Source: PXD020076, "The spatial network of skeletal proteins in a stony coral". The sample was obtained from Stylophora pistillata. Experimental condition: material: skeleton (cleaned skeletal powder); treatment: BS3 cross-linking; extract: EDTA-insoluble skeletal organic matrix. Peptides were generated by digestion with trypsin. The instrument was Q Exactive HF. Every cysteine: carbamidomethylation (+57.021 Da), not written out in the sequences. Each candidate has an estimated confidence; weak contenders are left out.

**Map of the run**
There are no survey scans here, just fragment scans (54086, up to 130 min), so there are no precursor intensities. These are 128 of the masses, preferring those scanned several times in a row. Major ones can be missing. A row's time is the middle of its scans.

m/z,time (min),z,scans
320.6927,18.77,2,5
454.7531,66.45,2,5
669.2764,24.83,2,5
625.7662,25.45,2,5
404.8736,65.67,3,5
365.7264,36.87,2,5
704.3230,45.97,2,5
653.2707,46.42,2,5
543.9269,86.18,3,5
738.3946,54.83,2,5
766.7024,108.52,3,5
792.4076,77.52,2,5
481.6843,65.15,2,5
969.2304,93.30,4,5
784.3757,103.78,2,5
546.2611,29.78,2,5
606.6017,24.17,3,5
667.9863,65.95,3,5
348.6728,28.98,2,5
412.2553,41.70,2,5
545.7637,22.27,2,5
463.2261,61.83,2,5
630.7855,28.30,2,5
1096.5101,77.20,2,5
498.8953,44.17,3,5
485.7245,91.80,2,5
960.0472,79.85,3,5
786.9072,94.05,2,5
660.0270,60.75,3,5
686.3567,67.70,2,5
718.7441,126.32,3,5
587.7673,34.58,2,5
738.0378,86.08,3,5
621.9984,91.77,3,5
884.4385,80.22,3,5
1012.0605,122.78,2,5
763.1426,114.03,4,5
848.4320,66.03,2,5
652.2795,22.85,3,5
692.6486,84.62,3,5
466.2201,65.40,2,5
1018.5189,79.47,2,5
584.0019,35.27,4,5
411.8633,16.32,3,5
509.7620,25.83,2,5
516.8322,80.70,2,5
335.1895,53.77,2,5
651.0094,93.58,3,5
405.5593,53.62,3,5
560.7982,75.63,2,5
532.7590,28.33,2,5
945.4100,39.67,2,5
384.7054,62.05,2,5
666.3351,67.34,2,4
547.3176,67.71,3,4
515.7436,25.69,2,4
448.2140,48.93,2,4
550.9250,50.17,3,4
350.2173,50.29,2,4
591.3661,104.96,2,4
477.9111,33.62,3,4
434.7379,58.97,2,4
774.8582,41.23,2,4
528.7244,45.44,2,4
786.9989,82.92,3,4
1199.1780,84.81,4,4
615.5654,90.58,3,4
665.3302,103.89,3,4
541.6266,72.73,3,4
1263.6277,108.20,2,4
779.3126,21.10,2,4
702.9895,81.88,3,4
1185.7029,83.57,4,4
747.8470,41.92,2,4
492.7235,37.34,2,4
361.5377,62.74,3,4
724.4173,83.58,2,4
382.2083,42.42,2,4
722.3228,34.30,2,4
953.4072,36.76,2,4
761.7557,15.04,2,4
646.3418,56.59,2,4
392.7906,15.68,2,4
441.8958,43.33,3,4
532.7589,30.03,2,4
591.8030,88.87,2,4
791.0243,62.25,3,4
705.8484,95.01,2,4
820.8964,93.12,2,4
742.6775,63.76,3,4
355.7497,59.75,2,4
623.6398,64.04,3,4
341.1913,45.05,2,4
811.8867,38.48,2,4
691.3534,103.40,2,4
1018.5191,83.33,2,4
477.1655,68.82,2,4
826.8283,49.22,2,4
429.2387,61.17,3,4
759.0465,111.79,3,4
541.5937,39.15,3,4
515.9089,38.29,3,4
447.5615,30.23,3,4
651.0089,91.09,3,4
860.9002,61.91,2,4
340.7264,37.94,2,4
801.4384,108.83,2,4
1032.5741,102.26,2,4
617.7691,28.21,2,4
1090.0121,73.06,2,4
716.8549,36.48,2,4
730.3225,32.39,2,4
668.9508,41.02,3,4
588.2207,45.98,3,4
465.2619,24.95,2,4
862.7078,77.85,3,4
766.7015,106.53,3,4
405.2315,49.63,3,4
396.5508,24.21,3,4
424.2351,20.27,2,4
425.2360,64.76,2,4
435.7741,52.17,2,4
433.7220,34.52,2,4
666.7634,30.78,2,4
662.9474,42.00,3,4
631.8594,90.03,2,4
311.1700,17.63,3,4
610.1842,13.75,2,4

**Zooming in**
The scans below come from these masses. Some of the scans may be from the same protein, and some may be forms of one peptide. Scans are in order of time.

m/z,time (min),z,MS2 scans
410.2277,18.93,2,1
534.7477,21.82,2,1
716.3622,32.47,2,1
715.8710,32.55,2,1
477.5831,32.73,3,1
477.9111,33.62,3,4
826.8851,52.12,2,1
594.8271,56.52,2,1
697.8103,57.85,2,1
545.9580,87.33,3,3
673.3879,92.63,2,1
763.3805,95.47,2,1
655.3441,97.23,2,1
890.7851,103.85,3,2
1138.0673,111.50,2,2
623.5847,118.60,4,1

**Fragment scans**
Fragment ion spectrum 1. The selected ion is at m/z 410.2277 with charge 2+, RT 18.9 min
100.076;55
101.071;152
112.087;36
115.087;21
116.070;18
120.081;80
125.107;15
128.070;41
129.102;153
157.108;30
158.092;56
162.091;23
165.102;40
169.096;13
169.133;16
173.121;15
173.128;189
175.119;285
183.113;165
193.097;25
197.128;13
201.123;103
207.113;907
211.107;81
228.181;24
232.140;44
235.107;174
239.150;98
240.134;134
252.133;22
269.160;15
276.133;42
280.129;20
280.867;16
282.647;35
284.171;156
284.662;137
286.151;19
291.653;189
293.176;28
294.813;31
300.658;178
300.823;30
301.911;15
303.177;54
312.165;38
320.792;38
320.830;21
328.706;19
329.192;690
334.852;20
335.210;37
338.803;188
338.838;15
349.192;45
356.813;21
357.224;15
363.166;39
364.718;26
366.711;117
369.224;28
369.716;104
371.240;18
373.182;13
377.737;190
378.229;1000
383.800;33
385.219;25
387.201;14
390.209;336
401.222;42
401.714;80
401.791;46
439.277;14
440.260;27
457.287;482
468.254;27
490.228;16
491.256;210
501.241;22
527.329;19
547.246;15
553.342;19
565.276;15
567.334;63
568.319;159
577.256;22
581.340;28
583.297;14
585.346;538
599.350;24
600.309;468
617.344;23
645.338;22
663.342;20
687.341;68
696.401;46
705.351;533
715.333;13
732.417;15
Fragment ions:
mz,ion
175.119,y1 +R
232.140,y2 +G
329.192,y3 +P
457.287,y4 +K
585.346,y5 +Q
293.176,y5++
732.417,y6 +F
366.711,y6++
235.107,b2 +SF
363.166,b3 +Q
491.256,b4 +K
645.338,b6 +PG
157.108,y1-H2O
158.092,y1-NH3
312.165,y3-NH3
439.277,y4-H2O
440.260,y4-NH3
568.319,y5-NH3
284.662,y5-NH3++
286.151,b5-NH3++
207.113,a2
401.222,prec-H2O++
401.714,prec-NH3++
276.133,internal FQ
101.071,Imm-Q
112.087,Imm-R-NH3
120.081,Imm-F
Peptide matches:
1) SFQKPGR	99%
Source protein: Uncharacterized protein (AWC38_SpisGene8021, A0A2B4SDS8)

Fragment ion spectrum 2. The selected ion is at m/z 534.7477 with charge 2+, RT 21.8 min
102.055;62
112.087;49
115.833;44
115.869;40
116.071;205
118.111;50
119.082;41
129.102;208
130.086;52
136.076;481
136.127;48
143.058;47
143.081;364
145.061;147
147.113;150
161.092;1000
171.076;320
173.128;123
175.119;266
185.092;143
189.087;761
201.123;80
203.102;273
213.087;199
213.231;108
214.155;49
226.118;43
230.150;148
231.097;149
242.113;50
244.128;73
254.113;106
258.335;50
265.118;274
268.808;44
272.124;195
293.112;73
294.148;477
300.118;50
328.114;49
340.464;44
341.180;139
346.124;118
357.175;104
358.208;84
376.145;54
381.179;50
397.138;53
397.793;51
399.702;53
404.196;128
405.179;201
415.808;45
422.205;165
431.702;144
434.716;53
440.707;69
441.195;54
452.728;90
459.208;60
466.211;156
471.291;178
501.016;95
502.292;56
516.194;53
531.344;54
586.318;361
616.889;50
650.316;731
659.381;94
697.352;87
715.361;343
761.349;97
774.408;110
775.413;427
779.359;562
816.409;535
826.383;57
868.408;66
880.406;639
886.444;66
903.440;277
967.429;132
Fragment ions:
mz,ion
147.113,y1 +K
294.148,y2 +M(ox)
422.205,y3 +Q
650.316,y5 +DL
779.359,y6 +E
880.406,y7 +T
440.707,y7++
189.087,b2 +TS
129.102,y1-H2O
130.086,y1-NH3
230.150,y2-CH4SO
358.208,y3-CH4SO
404.196,y3-H2O
405.179,y3-NH3
471.291,y4-CH4SO
586.318,y5-CH4SO
715.361,y6-CH4SO
761.349,y6-H2O
381.179,y6-H2O++
816.409,y7-CH4SO
431.702,y7-H2O++
903.440,y8-CH4SO
171.076,b2-H2O
272.124,b3-H2O
516.194,b5-H2O
161.092,a2
203.102,internal TE-CO
213.087,internal TE-H2O
231.097,internal TE
328.114,internal TED-H2O
346.124,internal TED
357.175,internal DLQ
459.208,internal TEDL
102.055,Imm-E
Peptide matches:
1) TSTEDLQM(ox)K	99%
Source protein: Uncharacterized protein (AWC38_SpisGene8021, A0A2B4SDS8)

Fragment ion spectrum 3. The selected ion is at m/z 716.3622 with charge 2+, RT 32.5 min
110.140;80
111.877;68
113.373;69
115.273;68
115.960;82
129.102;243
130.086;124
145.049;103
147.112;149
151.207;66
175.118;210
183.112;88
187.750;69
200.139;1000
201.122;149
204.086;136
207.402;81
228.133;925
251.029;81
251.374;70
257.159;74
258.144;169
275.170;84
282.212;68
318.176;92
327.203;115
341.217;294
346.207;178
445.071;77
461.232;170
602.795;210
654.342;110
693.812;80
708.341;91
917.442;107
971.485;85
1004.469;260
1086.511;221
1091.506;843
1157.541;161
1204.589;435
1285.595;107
Fragment ions:
mz,ion
147.112,y1 +K
275.170,y2 +Q
346.207,y3 +A
461.232,y4 +N(deam)
917.442,y8
1004.469,y9 +S
1091.506,y10 +S
1204.589,y11 +L
602.795,y11++
228.133,b2 +NL
341.217,b3 +L
971.485,b9
1086.511,b10 +N(deam)
1157.541,b11 +A
1285.595,b12 +Q
129.102,y1-H2O
130.086,y1-NH3
257.159,y2-H2O
258.144,y2-NH3
200.139,a2
183.112,internal LS-H2O
201.122,internal LS
Peptide matches:
1) NLLSSANRDN(deam)AQK	99%
Source protein: Matrilin-3 (MATN3, A0A2B4SV97)

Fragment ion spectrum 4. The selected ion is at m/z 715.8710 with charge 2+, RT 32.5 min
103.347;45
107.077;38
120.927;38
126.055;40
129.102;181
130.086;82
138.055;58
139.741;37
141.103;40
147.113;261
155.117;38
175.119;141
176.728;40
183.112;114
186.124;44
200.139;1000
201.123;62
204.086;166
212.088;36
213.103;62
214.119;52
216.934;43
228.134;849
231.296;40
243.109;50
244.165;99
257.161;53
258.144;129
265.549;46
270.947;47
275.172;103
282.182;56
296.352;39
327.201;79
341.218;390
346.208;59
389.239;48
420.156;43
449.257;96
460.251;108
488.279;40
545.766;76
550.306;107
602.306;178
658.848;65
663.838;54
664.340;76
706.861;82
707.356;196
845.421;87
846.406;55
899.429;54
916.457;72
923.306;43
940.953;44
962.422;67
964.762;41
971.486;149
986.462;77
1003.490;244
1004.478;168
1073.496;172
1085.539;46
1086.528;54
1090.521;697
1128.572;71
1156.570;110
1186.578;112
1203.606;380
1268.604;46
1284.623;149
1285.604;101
Relative to scan 3, the neutral mass is about 0.98 Da lighter. Shared peaks include that scan's b2, b3, b9, y1, y2 and y3. Moved by the same mass: that scan's b10 to 1085.539, b11 to 1156.570, b12 to 1284.623, y4 to 460.251, y8 to 916.457.
Fragment ions:
mz,ion
147.113,y1 +K
275.172,y2 +Q
346.208,y3 +A
460.251,y4 +N
845.421,y7 +NRD
916.457,y8 +A
1003.490,y9 +S
1090.521,y10 +S
545.766,y10++
1203.606,y11 +L
602.306,y11++
658.848,y12++ +L
228.134,b2 +NL
341.218,b3 +L
971.486,b9
1085.539,b10 +N
1156.570,b11 +A
1284.623,b12 +Q
129.102,y1-H2O
130.086,y1-NH3
257.161,y2-H2O
258.144,y2-NH3
899.429,y8-NH3
986.462,y9-NH3
1073.496,y10-NH3
1186.578,y11-NH3
200.139,a2
1128.572,a11
706.861,prec-H2O++
707.356,prec-NH3++
183.112,internal LS-H2O
201.123,internal LS
Peptide matches:
1) NLLSSANRDNAQK	99%
Source protein: Matrilin-3 (MATN3, A0A2B4SV97)

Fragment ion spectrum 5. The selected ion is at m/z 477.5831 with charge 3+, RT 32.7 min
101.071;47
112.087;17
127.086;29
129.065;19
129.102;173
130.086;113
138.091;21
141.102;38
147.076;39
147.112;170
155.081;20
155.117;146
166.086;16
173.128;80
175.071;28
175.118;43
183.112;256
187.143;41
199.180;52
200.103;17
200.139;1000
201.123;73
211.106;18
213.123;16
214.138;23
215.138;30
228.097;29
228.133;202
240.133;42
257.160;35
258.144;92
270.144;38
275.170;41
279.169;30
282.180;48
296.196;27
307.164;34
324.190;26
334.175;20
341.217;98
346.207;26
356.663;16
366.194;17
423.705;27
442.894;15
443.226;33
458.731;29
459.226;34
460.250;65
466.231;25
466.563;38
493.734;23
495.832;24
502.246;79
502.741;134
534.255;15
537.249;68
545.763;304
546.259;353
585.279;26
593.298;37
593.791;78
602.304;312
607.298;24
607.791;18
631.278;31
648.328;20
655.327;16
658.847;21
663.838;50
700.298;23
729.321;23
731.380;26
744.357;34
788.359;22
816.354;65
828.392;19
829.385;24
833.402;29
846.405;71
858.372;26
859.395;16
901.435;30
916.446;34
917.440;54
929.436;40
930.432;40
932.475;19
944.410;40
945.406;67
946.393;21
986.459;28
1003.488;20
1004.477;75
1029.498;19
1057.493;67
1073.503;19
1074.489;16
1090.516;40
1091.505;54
Same neutral mass as scan 4, in a different charge state and at about the same time. Recurring here: scan 4's y2, y3, y4, y9, y10, y10++, y11++ and y12++.
Fragment ions:
mz,ion
147.112,y1 +K
275.170,y2 +Q
138.091,y2++
346.207,y3 +A
460.250,y4 +N
731.380,y6 +RD
366.194,y6++
458.731,y8++ +AN
1003.488,y9 +S
502.246,y9++
1090.516,y10 +S
545.763,y10++
602.304,y11++ +L
658.847,y12++ +L
228.133,b2 +NL
341.217,b3 +L
129.102,y1-H2O
130.086,y1-NH3
257.160,y2-H2O
258.144,y2-NH3
443.226,y4-NH3
828.392,y7-NH3
986.459,y9-NH3
493.734,y9-NH3++
537.249,y10-NH3++
593.298,y11-H2O++
593.791,y11-NH3++
211.106,b2-NH3
324.190,b3-NH3
200.139,a2
147.076,internal SS-CO
173.128,internal LS-CO
175.071,internal SS
183.112,internal LS-H2O
200.103,internal AQ
201.123,internal LS
101.071,Imm-Q
112.087,Imm-R-NH3
Peptide matches:
1) NLLSSANRDNAQK	99%
Source protein: Matrilin-3 (MATN3, A0A2B4SV97)

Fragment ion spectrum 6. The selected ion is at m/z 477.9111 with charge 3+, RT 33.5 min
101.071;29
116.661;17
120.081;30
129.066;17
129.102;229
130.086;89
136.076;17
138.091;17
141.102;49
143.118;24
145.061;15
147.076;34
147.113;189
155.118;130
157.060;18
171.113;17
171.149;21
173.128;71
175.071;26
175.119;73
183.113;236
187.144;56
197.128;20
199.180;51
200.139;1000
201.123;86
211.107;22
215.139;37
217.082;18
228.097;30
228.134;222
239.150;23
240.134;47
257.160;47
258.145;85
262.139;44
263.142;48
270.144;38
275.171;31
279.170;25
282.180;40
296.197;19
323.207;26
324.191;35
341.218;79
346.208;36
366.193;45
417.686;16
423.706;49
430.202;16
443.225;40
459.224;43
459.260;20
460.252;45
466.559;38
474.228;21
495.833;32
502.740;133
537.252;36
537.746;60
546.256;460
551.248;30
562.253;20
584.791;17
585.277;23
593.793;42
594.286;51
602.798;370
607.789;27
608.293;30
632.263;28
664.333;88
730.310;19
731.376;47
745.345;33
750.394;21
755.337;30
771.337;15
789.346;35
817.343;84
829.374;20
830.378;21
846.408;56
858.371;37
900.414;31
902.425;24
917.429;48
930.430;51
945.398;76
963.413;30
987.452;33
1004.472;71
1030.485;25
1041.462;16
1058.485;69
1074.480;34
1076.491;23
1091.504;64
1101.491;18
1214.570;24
Same neutral mass as scan 3, at another charge. A modification may sit on another residue here, which would move the fragments between the two sites. Shared peaks include scan 3's b2, b3, y1, y2, y3, y9, y10 and y11++.
Fragment ions:
mz,ion
147.113,y1 +K
275.171,y2 +Q
138.091,y2++
346.208,y3 +A
460.252,y4 +N
731.376,y6 +RD
366.193,y6++
846.408,y7 +N(deam)
423.706,y7++
459.224,y8++ +A
1004.472,y9 +S
502.740,y9++
1091.504,y10 +S
546.256,y10++
602.798,y11++ +L
228.134,b2 +NL
341.218,b3 +L
129.102,y1-H2O
130.086,y1-NH3
257.160,y2-H2O
258.145,y2-NH3
443.225,y4-NH3
829.374,y7-NH3
900.414,y8-NH3
987.452,y9-NH3
1074.480,y10-NH3
537.252,y10-H2O++
537.746,y10-NH3++
593.793,y11-H2O++
594.286,y11-NH3++
211.107,b2-NH3
323.207,b3-H2O
324.191,b3-NH3
200.139,a2
147.076,internal SS-CO
157.060,internal SS-H2O
173.128,internal LS-CO
175.071,internal SS
183.113,internal LS-H2O
201.123,internal LS
430.202,internal SAN(deam)R
101.071,Imm-Q
830.378,y7-NH3 M+1
Peptide matches:
1) NLLSSAN(deam)RDNAQK	99%
Source protein: Matrilin-3 (MATN3, A0A2B4SV97)

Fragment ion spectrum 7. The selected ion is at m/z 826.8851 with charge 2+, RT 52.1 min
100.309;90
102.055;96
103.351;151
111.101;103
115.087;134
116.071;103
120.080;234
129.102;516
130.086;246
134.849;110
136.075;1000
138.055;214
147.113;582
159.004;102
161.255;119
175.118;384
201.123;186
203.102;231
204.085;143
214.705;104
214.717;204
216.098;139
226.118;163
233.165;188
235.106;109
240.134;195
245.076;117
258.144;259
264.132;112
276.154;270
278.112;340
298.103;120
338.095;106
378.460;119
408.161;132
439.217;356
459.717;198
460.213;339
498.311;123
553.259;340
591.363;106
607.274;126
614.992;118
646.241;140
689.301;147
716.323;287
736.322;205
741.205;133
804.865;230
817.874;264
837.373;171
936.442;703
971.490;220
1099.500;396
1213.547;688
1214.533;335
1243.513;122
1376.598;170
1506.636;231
Fragment ions:
mz,ion
147.113,y1 +K
276.154,y2 +E
439.217,y3 +Y
553.259,y4 +N
716.323,y5 +Y
460.213,b4
607.274,b5 +F
736.322,b6 +E
837.373,b7 +T
936.442,b8 +V
1099.500,b9 +Y
1213.547,b10 +N
1376.598,b11 +Y
129.102,y1-H2O
130.086,y1-NH3
258.144,y2-H2O
689.301,y11-NH3++
459.717,b8-H2O++
817.874,prec-NH3++
201.123,internal TV
278.112,internal YN
102.055,Imm-E
120.080,Imm-F
136.075,Imm-Y
Peptide matches:
1) TRSDFETVYNYEK as its M+1 isotope	99%
Source protein: Uncharacterized protein (AWC38_SpisGene8021, A0A2B4SDS8)

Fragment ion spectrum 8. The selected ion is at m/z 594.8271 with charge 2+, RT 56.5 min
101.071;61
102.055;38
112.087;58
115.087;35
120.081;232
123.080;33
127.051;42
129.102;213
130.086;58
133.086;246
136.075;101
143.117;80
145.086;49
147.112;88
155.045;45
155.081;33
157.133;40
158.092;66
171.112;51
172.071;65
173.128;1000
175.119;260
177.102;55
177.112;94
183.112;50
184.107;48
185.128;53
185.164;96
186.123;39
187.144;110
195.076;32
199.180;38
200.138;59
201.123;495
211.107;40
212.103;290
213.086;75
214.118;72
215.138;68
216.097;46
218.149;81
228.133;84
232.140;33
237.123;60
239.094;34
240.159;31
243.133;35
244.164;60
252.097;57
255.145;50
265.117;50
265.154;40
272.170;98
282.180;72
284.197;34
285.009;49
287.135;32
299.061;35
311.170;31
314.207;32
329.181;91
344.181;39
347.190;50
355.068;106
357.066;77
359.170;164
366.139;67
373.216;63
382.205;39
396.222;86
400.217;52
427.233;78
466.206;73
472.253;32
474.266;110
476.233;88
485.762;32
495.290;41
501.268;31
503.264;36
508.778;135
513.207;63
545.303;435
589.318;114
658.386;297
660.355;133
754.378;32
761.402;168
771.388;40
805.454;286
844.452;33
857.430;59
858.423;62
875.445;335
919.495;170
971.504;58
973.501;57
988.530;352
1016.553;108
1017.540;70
Fragment ions:
mz,ion
147.112,y1 +K
218.149,y2 +A
347.190,y3 +E
476.233,y4 +E
589.318,y5 +I
660.355,y6 +A
761.402,y7 +T
875.445,y8 +N
988.530,y9 +I
201.123,b2 +TV
314.207,b3 +I
971.504,b9
129.102,y1-H2O
130.086,y1-NH3
200.138,y2-H2O
329.181,y3-H2O
857.430,y8-H2O
858.423,y8-NH3
485.762,y9-H2O++
183.112,b2-H2O
173.128,a2
287.135,internal NTA
400.217,internal INTA
102.055,Imm-E
Peptide matches:
1) TVINTAIEEAK	99%
Source protein: Matrilin-3 (MATN3, A0A2B4SV97)

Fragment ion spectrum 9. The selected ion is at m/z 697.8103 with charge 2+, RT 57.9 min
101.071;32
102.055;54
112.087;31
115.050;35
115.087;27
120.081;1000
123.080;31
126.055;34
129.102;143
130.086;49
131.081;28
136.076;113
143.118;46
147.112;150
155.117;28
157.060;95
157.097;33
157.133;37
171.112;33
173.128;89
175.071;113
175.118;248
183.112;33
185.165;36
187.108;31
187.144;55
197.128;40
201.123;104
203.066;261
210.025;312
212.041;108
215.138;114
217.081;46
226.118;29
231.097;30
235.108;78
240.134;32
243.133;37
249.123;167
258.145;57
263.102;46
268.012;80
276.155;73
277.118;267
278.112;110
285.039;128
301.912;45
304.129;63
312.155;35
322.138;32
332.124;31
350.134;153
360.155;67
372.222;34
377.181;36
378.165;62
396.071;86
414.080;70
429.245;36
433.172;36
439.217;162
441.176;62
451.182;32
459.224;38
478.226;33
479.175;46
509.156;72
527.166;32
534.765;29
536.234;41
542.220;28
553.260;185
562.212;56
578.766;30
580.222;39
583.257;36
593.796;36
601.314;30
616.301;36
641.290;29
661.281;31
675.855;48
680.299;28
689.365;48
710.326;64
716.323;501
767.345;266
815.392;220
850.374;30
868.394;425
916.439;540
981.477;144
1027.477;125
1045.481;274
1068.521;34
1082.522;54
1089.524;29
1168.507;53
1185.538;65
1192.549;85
Fragment ions:
mz,ion
147.112,y1 +K
276.155,y2 +E
439.217,y3 +Y
553.260,y4 +N
716.323,y5 +Y
815.392,y6 +V
916.439,y7 +T
1045.481,y8 +E
1192.549,y9 +F
203.066,b2 +SD
350.134,b3 +F
479.175,b4 +E
580.222,b5 +T
129.102,y1-H2O
130.086,y1-NH3
258.145,y2-H2O
536.234,y4-NH3
1027.477,y8-H2O
332.124,b3-H2O
562.212,b5-H2O
661.281,b6-H2O
175.071,a2
322.138,a3
451.182,a4
173.128,internal TV-CO
183.112,internal TV-H2O
201.123,internal TV
231.097,internal ET
235.108,internal DF-CO
249.123,internal FE-CO
263.102,internal DF
277.118,internal FE
278.112,internal YN
360.155,internal FET-H2O
377.181,internal VYN
378.165,internal FET
441.176,internal YNY
478.226,internal TVYN
102.055,Imm-E
120.081,Imm-F
136.076,Imm-Y
Peptide matches:
1) SDFETVYNYEK	99%
Source protein: Uncharacterized protein (AWC38_SpisGene8021, A0A2B4SDS8)

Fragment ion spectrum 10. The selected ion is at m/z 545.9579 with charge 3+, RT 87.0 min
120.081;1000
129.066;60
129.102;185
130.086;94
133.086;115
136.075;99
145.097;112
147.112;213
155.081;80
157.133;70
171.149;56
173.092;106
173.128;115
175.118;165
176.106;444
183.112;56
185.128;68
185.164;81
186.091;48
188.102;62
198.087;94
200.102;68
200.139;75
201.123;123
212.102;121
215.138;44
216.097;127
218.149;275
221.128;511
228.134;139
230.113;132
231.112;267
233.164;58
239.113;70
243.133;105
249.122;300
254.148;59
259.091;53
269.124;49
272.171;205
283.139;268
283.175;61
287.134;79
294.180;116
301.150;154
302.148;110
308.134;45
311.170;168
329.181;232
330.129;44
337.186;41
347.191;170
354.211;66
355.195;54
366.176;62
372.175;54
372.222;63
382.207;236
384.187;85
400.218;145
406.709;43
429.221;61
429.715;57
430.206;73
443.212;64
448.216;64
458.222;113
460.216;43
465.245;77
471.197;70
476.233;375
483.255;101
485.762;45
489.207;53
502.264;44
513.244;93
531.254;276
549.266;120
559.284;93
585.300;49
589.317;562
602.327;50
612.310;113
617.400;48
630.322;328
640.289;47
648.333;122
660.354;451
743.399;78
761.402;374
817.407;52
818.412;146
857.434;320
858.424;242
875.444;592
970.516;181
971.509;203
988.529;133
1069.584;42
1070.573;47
Relative to scan 8, this peptide measures about 447.21 Da heavier. The peaks in common include that scan's y2, y3, y4, y5, y6, y7, y8 and y9. Moved by the same mass: that scan's b2 to 648.333 (b7 here).
Fragment ions:
mz,ion
147.112,y1 +K
218.149,y2 +A
347.191,y3 +E
476.233,y4 +E
589.317,y5 +I
660.354,y6 +A
761.402,y7 +T
875.444,y8 +N
988.529,y9 +I
249.122,b2 +FT
448.216,b5 +AGA
549.266,b6 +T
648.333,b7 +V
129.102,y1-H2O
130.086,y1-NH3
200.139,y2-H2O
201.123,y2-NH3
329.181,y3-H2O
458.222,y4-H2O
857.434,y8-H2O
429.221,y8-H2O++
429.715,y8-NH3++
970.516,y9-H2O
971.509,y9-NH3
485.762,y9-H2O++
1069.584,y10-H2O
1070.573,y10-NH3
231.112,b2-H2O
302.148,b3-H2O
430.206,b5-H2O
531.254,b6-H2O
630.322,b7-H2O
743.399,b8-H2O
858.424,b9-NH3
221.128,a2
129.066,internal AG
145.097,internal TA-CO
155.081,internal TA-H2O
157.133,internal AI-CO
173.092,internal TA
185.128,internal AI
188.102,internal NT-CO
198.087,internal NT-H2O
200.102,internal AGA
212.102,internal TAG-H2O
215.138,internal IE-CO
216.097,internal NT
228.134,internal IN
230.113,internal TAG
243.133,internal IE
259.091,internal EE
269.124,internal NTA-H2O
287.134,internal NTA
301.150,internal TAGA
330.129,internal EEA
372.175,internal IEE
400.218,internal INTA
443.212,internal AIEE
120.081,Imm-F
Peptide matches:
1) FTAGATVINTAIEEAK	99%
Source protein: Matrilin-3 (MATN3, A0A2B4SV97)

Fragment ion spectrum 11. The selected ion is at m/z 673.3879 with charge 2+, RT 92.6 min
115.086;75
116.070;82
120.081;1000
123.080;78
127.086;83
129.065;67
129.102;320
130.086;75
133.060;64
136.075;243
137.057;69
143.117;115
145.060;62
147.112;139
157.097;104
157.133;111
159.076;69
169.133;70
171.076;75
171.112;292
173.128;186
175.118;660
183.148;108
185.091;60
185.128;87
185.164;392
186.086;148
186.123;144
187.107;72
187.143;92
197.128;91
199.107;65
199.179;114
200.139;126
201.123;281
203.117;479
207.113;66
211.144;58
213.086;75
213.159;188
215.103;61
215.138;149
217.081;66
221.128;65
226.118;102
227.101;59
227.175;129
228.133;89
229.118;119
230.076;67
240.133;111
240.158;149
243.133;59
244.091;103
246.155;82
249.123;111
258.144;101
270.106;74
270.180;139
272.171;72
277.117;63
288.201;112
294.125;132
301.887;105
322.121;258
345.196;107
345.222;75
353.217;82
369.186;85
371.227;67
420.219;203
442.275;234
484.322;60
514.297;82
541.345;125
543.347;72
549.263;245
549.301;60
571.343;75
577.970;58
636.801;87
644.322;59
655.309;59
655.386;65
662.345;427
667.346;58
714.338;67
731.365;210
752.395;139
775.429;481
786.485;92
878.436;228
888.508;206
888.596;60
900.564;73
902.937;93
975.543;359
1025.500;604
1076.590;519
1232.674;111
Fragment ions:
mz,ion
175.118,y1 +R
420.219,y4 +TGS
549.263,y5 +E
662.345,y6 +L
775.429,y7 +L
888.508,y8 +L
975.543,y9 +S
1076.590,y10 +T
1232.674,y12 +GV
171.112,b2 +IG
270.180,b3 +V
371.227,b4 +T
571.343,b6 +SL
353.217,b4-H2O
143.117,a2
543.347,a6
240.133,internal GVT-H2O
258.144,internal GVT
Peptide matches:
1) IGVTSLLLETGSR	99%
Source protein: Tenascin-X (TNXB, A0A2B4SMH3)

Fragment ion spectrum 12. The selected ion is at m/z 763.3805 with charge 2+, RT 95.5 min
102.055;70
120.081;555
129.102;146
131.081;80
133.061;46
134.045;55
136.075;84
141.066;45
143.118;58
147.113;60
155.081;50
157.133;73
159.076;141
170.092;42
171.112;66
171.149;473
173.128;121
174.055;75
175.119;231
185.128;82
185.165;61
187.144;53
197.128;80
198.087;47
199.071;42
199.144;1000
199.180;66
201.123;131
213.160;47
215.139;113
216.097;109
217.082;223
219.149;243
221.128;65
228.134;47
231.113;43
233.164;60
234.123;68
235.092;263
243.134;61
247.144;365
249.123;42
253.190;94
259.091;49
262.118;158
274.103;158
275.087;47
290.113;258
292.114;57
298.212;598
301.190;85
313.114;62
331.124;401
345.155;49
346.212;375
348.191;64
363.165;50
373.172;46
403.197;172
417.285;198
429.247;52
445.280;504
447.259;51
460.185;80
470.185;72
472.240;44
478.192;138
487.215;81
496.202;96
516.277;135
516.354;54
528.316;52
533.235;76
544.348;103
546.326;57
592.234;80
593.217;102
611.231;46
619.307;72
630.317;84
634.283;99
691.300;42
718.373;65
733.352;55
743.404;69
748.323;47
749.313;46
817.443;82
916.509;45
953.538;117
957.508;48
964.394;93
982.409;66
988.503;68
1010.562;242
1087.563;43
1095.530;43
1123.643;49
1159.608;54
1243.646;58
Fragment ions:
mz,ion
134.045,y1 +D
235.092,y2 +T
292.114,y3 +G
496.202,y5 +FG
982.409,y10
199.144,b2 +VV
298.212,b3 +V
445.280,b4 +F
544.348,b5 +V
817.443,b8 +TDG
916.509,b9 +V
217.082,y2-H2O
274.103,y3-H2O
331.124,y4-H2O
478.192,y5-H2O
592.234,y6-H2O
593.217,y6-NH3
691.300,y7-H2O
748.323,y8-H2O
749.313,y8-NH3
964.394,y10-H2O
1159.608,b11-H2O
171.149,a2
417.285,a4
516.354,a5
131.081,internal GT-CO
141.066,internal GT-H2O
159.076,internal GT
173.128,internal VT-CO
198.087,internal GGT-H2O
201.123,internal VT
216.097,internal GGT
219.149,internal VF-CO
234.123,internal NF-CO
247.144,internal VF
262.118,internal NF
346.212,internal VVF
348.191,internal FVT
363.165,internal FGGT
373.172,internal VTDG
447.259,internal VFVT
120.081,Imm-F
Peptide matches:
1) VVVFVTDGVNFGGTD	99%
Source protein: Matrilin-3 (MATN3, A0A2B4SV97)

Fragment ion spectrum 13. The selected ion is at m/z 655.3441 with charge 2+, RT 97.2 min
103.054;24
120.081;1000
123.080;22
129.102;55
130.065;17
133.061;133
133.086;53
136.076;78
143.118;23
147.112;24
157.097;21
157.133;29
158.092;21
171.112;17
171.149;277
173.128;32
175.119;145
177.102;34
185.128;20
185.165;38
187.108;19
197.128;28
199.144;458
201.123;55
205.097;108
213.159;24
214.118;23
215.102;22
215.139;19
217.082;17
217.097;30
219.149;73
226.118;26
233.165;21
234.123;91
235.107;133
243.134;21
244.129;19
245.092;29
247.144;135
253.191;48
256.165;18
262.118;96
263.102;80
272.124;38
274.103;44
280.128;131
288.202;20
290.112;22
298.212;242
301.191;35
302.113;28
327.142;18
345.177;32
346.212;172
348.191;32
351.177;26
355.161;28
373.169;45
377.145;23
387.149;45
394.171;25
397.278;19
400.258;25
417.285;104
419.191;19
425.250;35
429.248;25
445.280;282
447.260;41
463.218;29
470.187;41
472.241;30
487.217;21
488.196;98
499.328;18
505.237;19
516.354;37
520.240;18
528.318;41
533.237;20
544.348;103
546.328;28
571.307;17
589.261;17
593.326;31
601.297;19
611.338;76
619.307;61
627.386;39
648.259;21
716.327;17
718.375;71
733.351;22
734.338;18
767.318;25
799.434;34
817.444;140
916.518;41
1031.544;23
Against scan 12, this peptide measures about 216.07 Da lighter. Recurring here: scan 12's b2, b3, b4, b5, b8 and b9. Shifted by that mass: that scan's y5 to 280.128 (y3 here).
Fragment ions:
mz,ion
133.061,y2 +GG
280.128,y3 +F
394.171,y4 +N
199.144,b2 +VV
298.212,b3 +V
445.280,b4 +F
544.348,b5 +V
817.444,b8 +TDG
916.518,b9 +V
262.118,y3-H2O
377.145,y4-NH3
533.237,y6-NH3
648.259,y7-NH3
627.386,b6-H2O
799.434,b8-H2O
171.149,a2
417.285,a4
516.354,a5
129.102,internal GV-CO
157.097,internal GV
173.128,internal VT-CO
177.102,internal FG-CO
201.123,internal VT
205.097,internal FG
214.118,internal VN
217.082,internal TD
219.149,internal VF-CO
247.144,internal VF
272.124,internal DGV
274.103,internal TDG
346.212,internal VVF
348.191,internal FVT
373.169,internal VTDG
447.260,internal VFVT
463.218,internal FVTD
120.081,Imm-F
Peptide matches:
1) VVVFVTDGVNFGG	99%
Source protein: Matrilin-3 (MATN3, A0A2B4SV97)

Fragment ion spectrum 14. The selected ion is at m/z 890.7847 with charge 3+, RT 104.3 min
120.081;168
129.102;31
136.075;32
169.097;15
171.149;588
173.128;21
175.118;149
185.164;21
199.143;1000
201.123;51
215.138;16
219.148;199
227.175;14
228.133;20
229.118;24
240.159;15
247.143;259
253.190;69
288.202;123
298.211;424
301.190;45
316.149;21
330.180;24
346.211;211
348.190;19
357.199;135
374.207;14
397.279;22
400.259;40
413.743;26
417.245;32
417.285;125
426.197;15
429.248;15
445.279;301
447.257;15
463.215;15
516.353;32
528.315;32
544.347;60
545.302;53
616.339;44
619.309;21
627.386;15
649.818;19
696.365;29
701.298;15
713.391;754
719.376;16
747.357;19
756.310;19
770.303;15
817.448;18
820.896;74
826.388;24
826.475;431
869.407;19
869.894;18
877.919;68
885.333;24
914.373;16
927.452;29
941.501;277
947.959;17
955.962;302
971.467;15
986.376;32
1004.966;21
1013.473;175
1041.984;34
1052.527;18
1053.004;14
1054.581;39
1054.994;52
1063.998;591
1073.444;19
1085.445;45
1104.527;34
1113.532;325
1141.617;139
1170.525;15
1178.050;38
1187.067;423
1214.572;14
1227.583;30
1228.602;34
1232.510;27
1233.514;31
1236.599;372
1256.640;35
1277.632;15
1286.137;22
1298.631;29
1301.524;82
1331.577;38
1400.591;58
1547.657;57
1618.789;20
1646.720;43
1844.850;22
Relative to scan 12, this peptide measures about 1144.59 Da heavier. Shared peaks include that scan's b2, b3, b4, b5 and b8.
Fragment ions:
mz,ion
175.118,y1 +R
288.202,y2 +L
417.245,y3 +E
545.302,y4 +Q
616.339,y5 +A
713.391,y6 +P
357.199,y6++
826.475,y7 +L
413.743,y7++
747.357,y14++
820.896,y15++ +F
877.919,y16++ +N
927.452,y17++ +V
955.962,y18++ +G
1013.473,y19++ +D
1063.998,y20++ +T
1113.532,y21++ +V
1187.067,y22++ +F
1236.599,y23++ +V
1286.137,y24++ +V
199.143,b2 +VV
298.211,b3 +V
445.279,b4 +F
544.347,b5 +V
817.448,b8 +TDG
1844.850,b18
696.365,y6-NH3
348.190,y6-H2O++
869.407,y16-NH3++
1004.966,y19-NH3++
1054.994,y20-H2O++
1104.527,y21-H2O++
1277.632,y24-NH3++
627.386,b6-H2O
171.149,a2
417.285,a4
516.353,a5
169.097,internal PA
173.128,internal VT-CO
201.123,internal VT
219.148,internal VF-CO
247.143,internal VF
316.149,internal VTD
346.211,internal VVF
426.197,internal PAQE
447.257,internal VFVT
463.215,internal FVTD
120.081,Imm-F
Peptide matches:
1) VVVFVTDGVNFGGTDSLVLPAQELR plus a calcium ion in place of two protons (+37.947 Da), site not determined	90%
Source protein: Matrilin-3 (MATN3, A0A2B4SV97)

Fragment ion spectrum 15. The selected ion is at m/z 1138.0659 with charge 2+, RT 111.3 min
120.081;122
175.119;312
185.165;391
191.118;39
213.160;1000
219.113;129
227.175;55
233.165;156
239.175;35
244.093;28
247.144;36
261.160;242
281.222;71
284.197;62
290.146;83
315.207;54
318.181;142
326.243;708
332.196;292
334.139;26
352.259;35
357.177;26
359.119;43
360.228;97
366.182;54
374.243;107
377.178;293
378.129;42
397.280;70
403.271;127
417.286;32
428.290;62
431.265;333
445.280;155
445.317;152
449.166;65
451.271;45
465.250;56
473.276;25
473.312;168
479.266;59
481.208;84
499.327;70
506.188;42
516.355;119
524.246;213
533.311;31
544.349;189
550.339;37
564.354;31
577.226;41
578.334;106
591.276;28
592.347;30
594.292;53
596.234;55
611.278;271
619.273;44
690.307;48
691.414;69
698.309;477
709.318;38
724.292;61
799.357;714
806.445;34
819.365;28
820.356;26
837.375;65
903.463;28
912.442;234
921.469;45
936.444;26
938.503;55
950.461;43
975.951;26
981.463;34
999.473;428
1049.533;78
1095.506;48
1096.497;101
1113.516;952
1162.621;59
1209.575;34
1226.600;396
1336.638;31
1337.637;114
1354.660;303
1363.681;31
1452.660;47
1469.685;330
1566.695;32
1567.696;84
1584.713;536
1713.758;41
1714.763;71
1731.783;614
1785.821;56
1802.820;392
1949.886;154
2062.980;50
Fragment ions: no assignments
Peptide matches: no peptide assigned

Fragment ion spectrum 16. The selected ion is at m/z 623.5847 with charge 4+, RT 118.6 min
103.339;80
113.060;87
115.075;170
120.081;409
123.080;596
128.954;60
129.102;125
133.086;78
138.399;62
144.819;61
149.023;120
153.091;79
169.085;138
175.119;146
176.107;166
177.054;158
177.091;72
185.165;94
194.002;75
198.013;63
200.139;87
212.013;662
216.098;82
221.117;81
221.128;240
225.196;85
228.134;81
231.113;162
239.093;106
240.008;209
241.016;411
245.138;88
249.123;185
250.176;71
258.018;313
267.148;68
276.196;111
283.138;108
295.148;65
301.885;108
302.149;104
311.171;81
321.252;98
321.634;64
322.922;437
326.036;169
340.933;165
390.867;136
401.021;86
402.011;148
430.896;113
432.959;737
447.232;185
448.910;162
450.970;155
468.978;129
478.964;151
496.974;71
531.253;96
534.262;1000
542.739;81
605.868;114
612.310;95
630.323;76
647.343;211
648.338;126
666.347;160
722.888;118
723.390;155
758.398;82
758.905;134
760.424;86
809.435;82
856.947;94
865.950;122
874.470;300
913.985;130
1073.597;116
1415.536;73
Compared with scan 10, this peptide measures about 855.46 Da heavier. Shared peaks include that scan's b2 and b7. Moved by the same mass: scan 10's y2 to 1073.597 (y10 here).
Fragment ions:
mz,ion
175.119,y1 +R
447.232,y4 +SAN
534.262,y5 +S
647.343,y6 +L
760.424,y7 +L
874.470,y8 +N
1073.597,y10 +AK
666.347,y12++ +EE
722.888,y13++ +I
758.398,y14++ +A
865.950,y16++ +NT
249.123,b2 +FT
648.338,b7
809.435,b16++
856.947,y16-H2O++
231.113,b2-H2O
302.149,b3-H2O
531.253,b6-H2O
630.323,b7-H2O
913.985,b18-H2O++
221.128,a2
120.081,Imm-F
723.390,y13++ M+1
758.905,y14++ M+1
Peptide matches:
1) FTAGATVINTAIEEAKNLLSSANR	99%
Source protein: Matrilin-3 (MATN3, A0A2B4SV97)

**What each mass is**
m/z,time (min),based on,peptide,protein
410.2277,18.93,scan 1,SFQKPGR,Uncharacterized protein (A0A2B4SDS8)
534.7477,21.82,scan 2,TSTEDLQM(ox)K,Uncharacterized protein (A0A2B4SDS8)
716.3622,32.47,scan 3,NLLSSANRDN(deam)AQK,MATN3
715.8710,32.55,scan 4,NLLSSANRDNAQK,MATN3
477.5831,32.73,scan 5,NLLSSANRDNAQK,MATN3
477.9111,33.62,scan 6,NLLSSAN(deam)RDNAQK,MATN3
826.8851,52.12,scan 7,TRSDFETVYNYEK as its M+1 isotope,Uncharacterized protein (A0A2B4SDS8)
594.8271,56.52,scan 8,TVINTAIEEAK,MATN3
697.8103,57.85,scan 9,SDFETVYNYEK,Uncharacterized protein (A0A2B4SDS8)
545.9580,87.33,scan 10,FTAGATVINTAIEEAK,MATN3
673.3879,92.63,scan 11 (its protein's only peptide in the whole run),IGVTSLLLETGSR,TNXB (rests on one peptide)
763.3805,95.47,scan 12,VVVFVTDGVNFGGTD,MATN3
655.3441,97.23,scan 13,VVVFVTDGVNFGG,MATN3
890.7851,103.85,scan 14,VVVFVTDGVNFGGTDSLVLPAQELR + a calcium ion in place of two protons (+37.947 Da) (site open),MATN3
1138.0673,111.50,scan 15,unassigned,-
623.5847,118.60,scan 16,FTAGATVINTAIEEAKNLLSSANR,MATN3

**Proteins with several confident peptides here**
- Scans 1, 2, 7 and 9: 4 peptides of Uncharacterized protein (AWC38_SpisGene8021, A0A2B4SDS8). These scans cover residues 3-11 and 47-66 of its 275 residues.
- Scans 3, 4, 5, 6, 8, 10, 12, 13, 14 and 16: 7 peptides of Matrilin-3 (MATN3, A0A2B4SV97). These scans cover residues 107-160 of its 273 residues.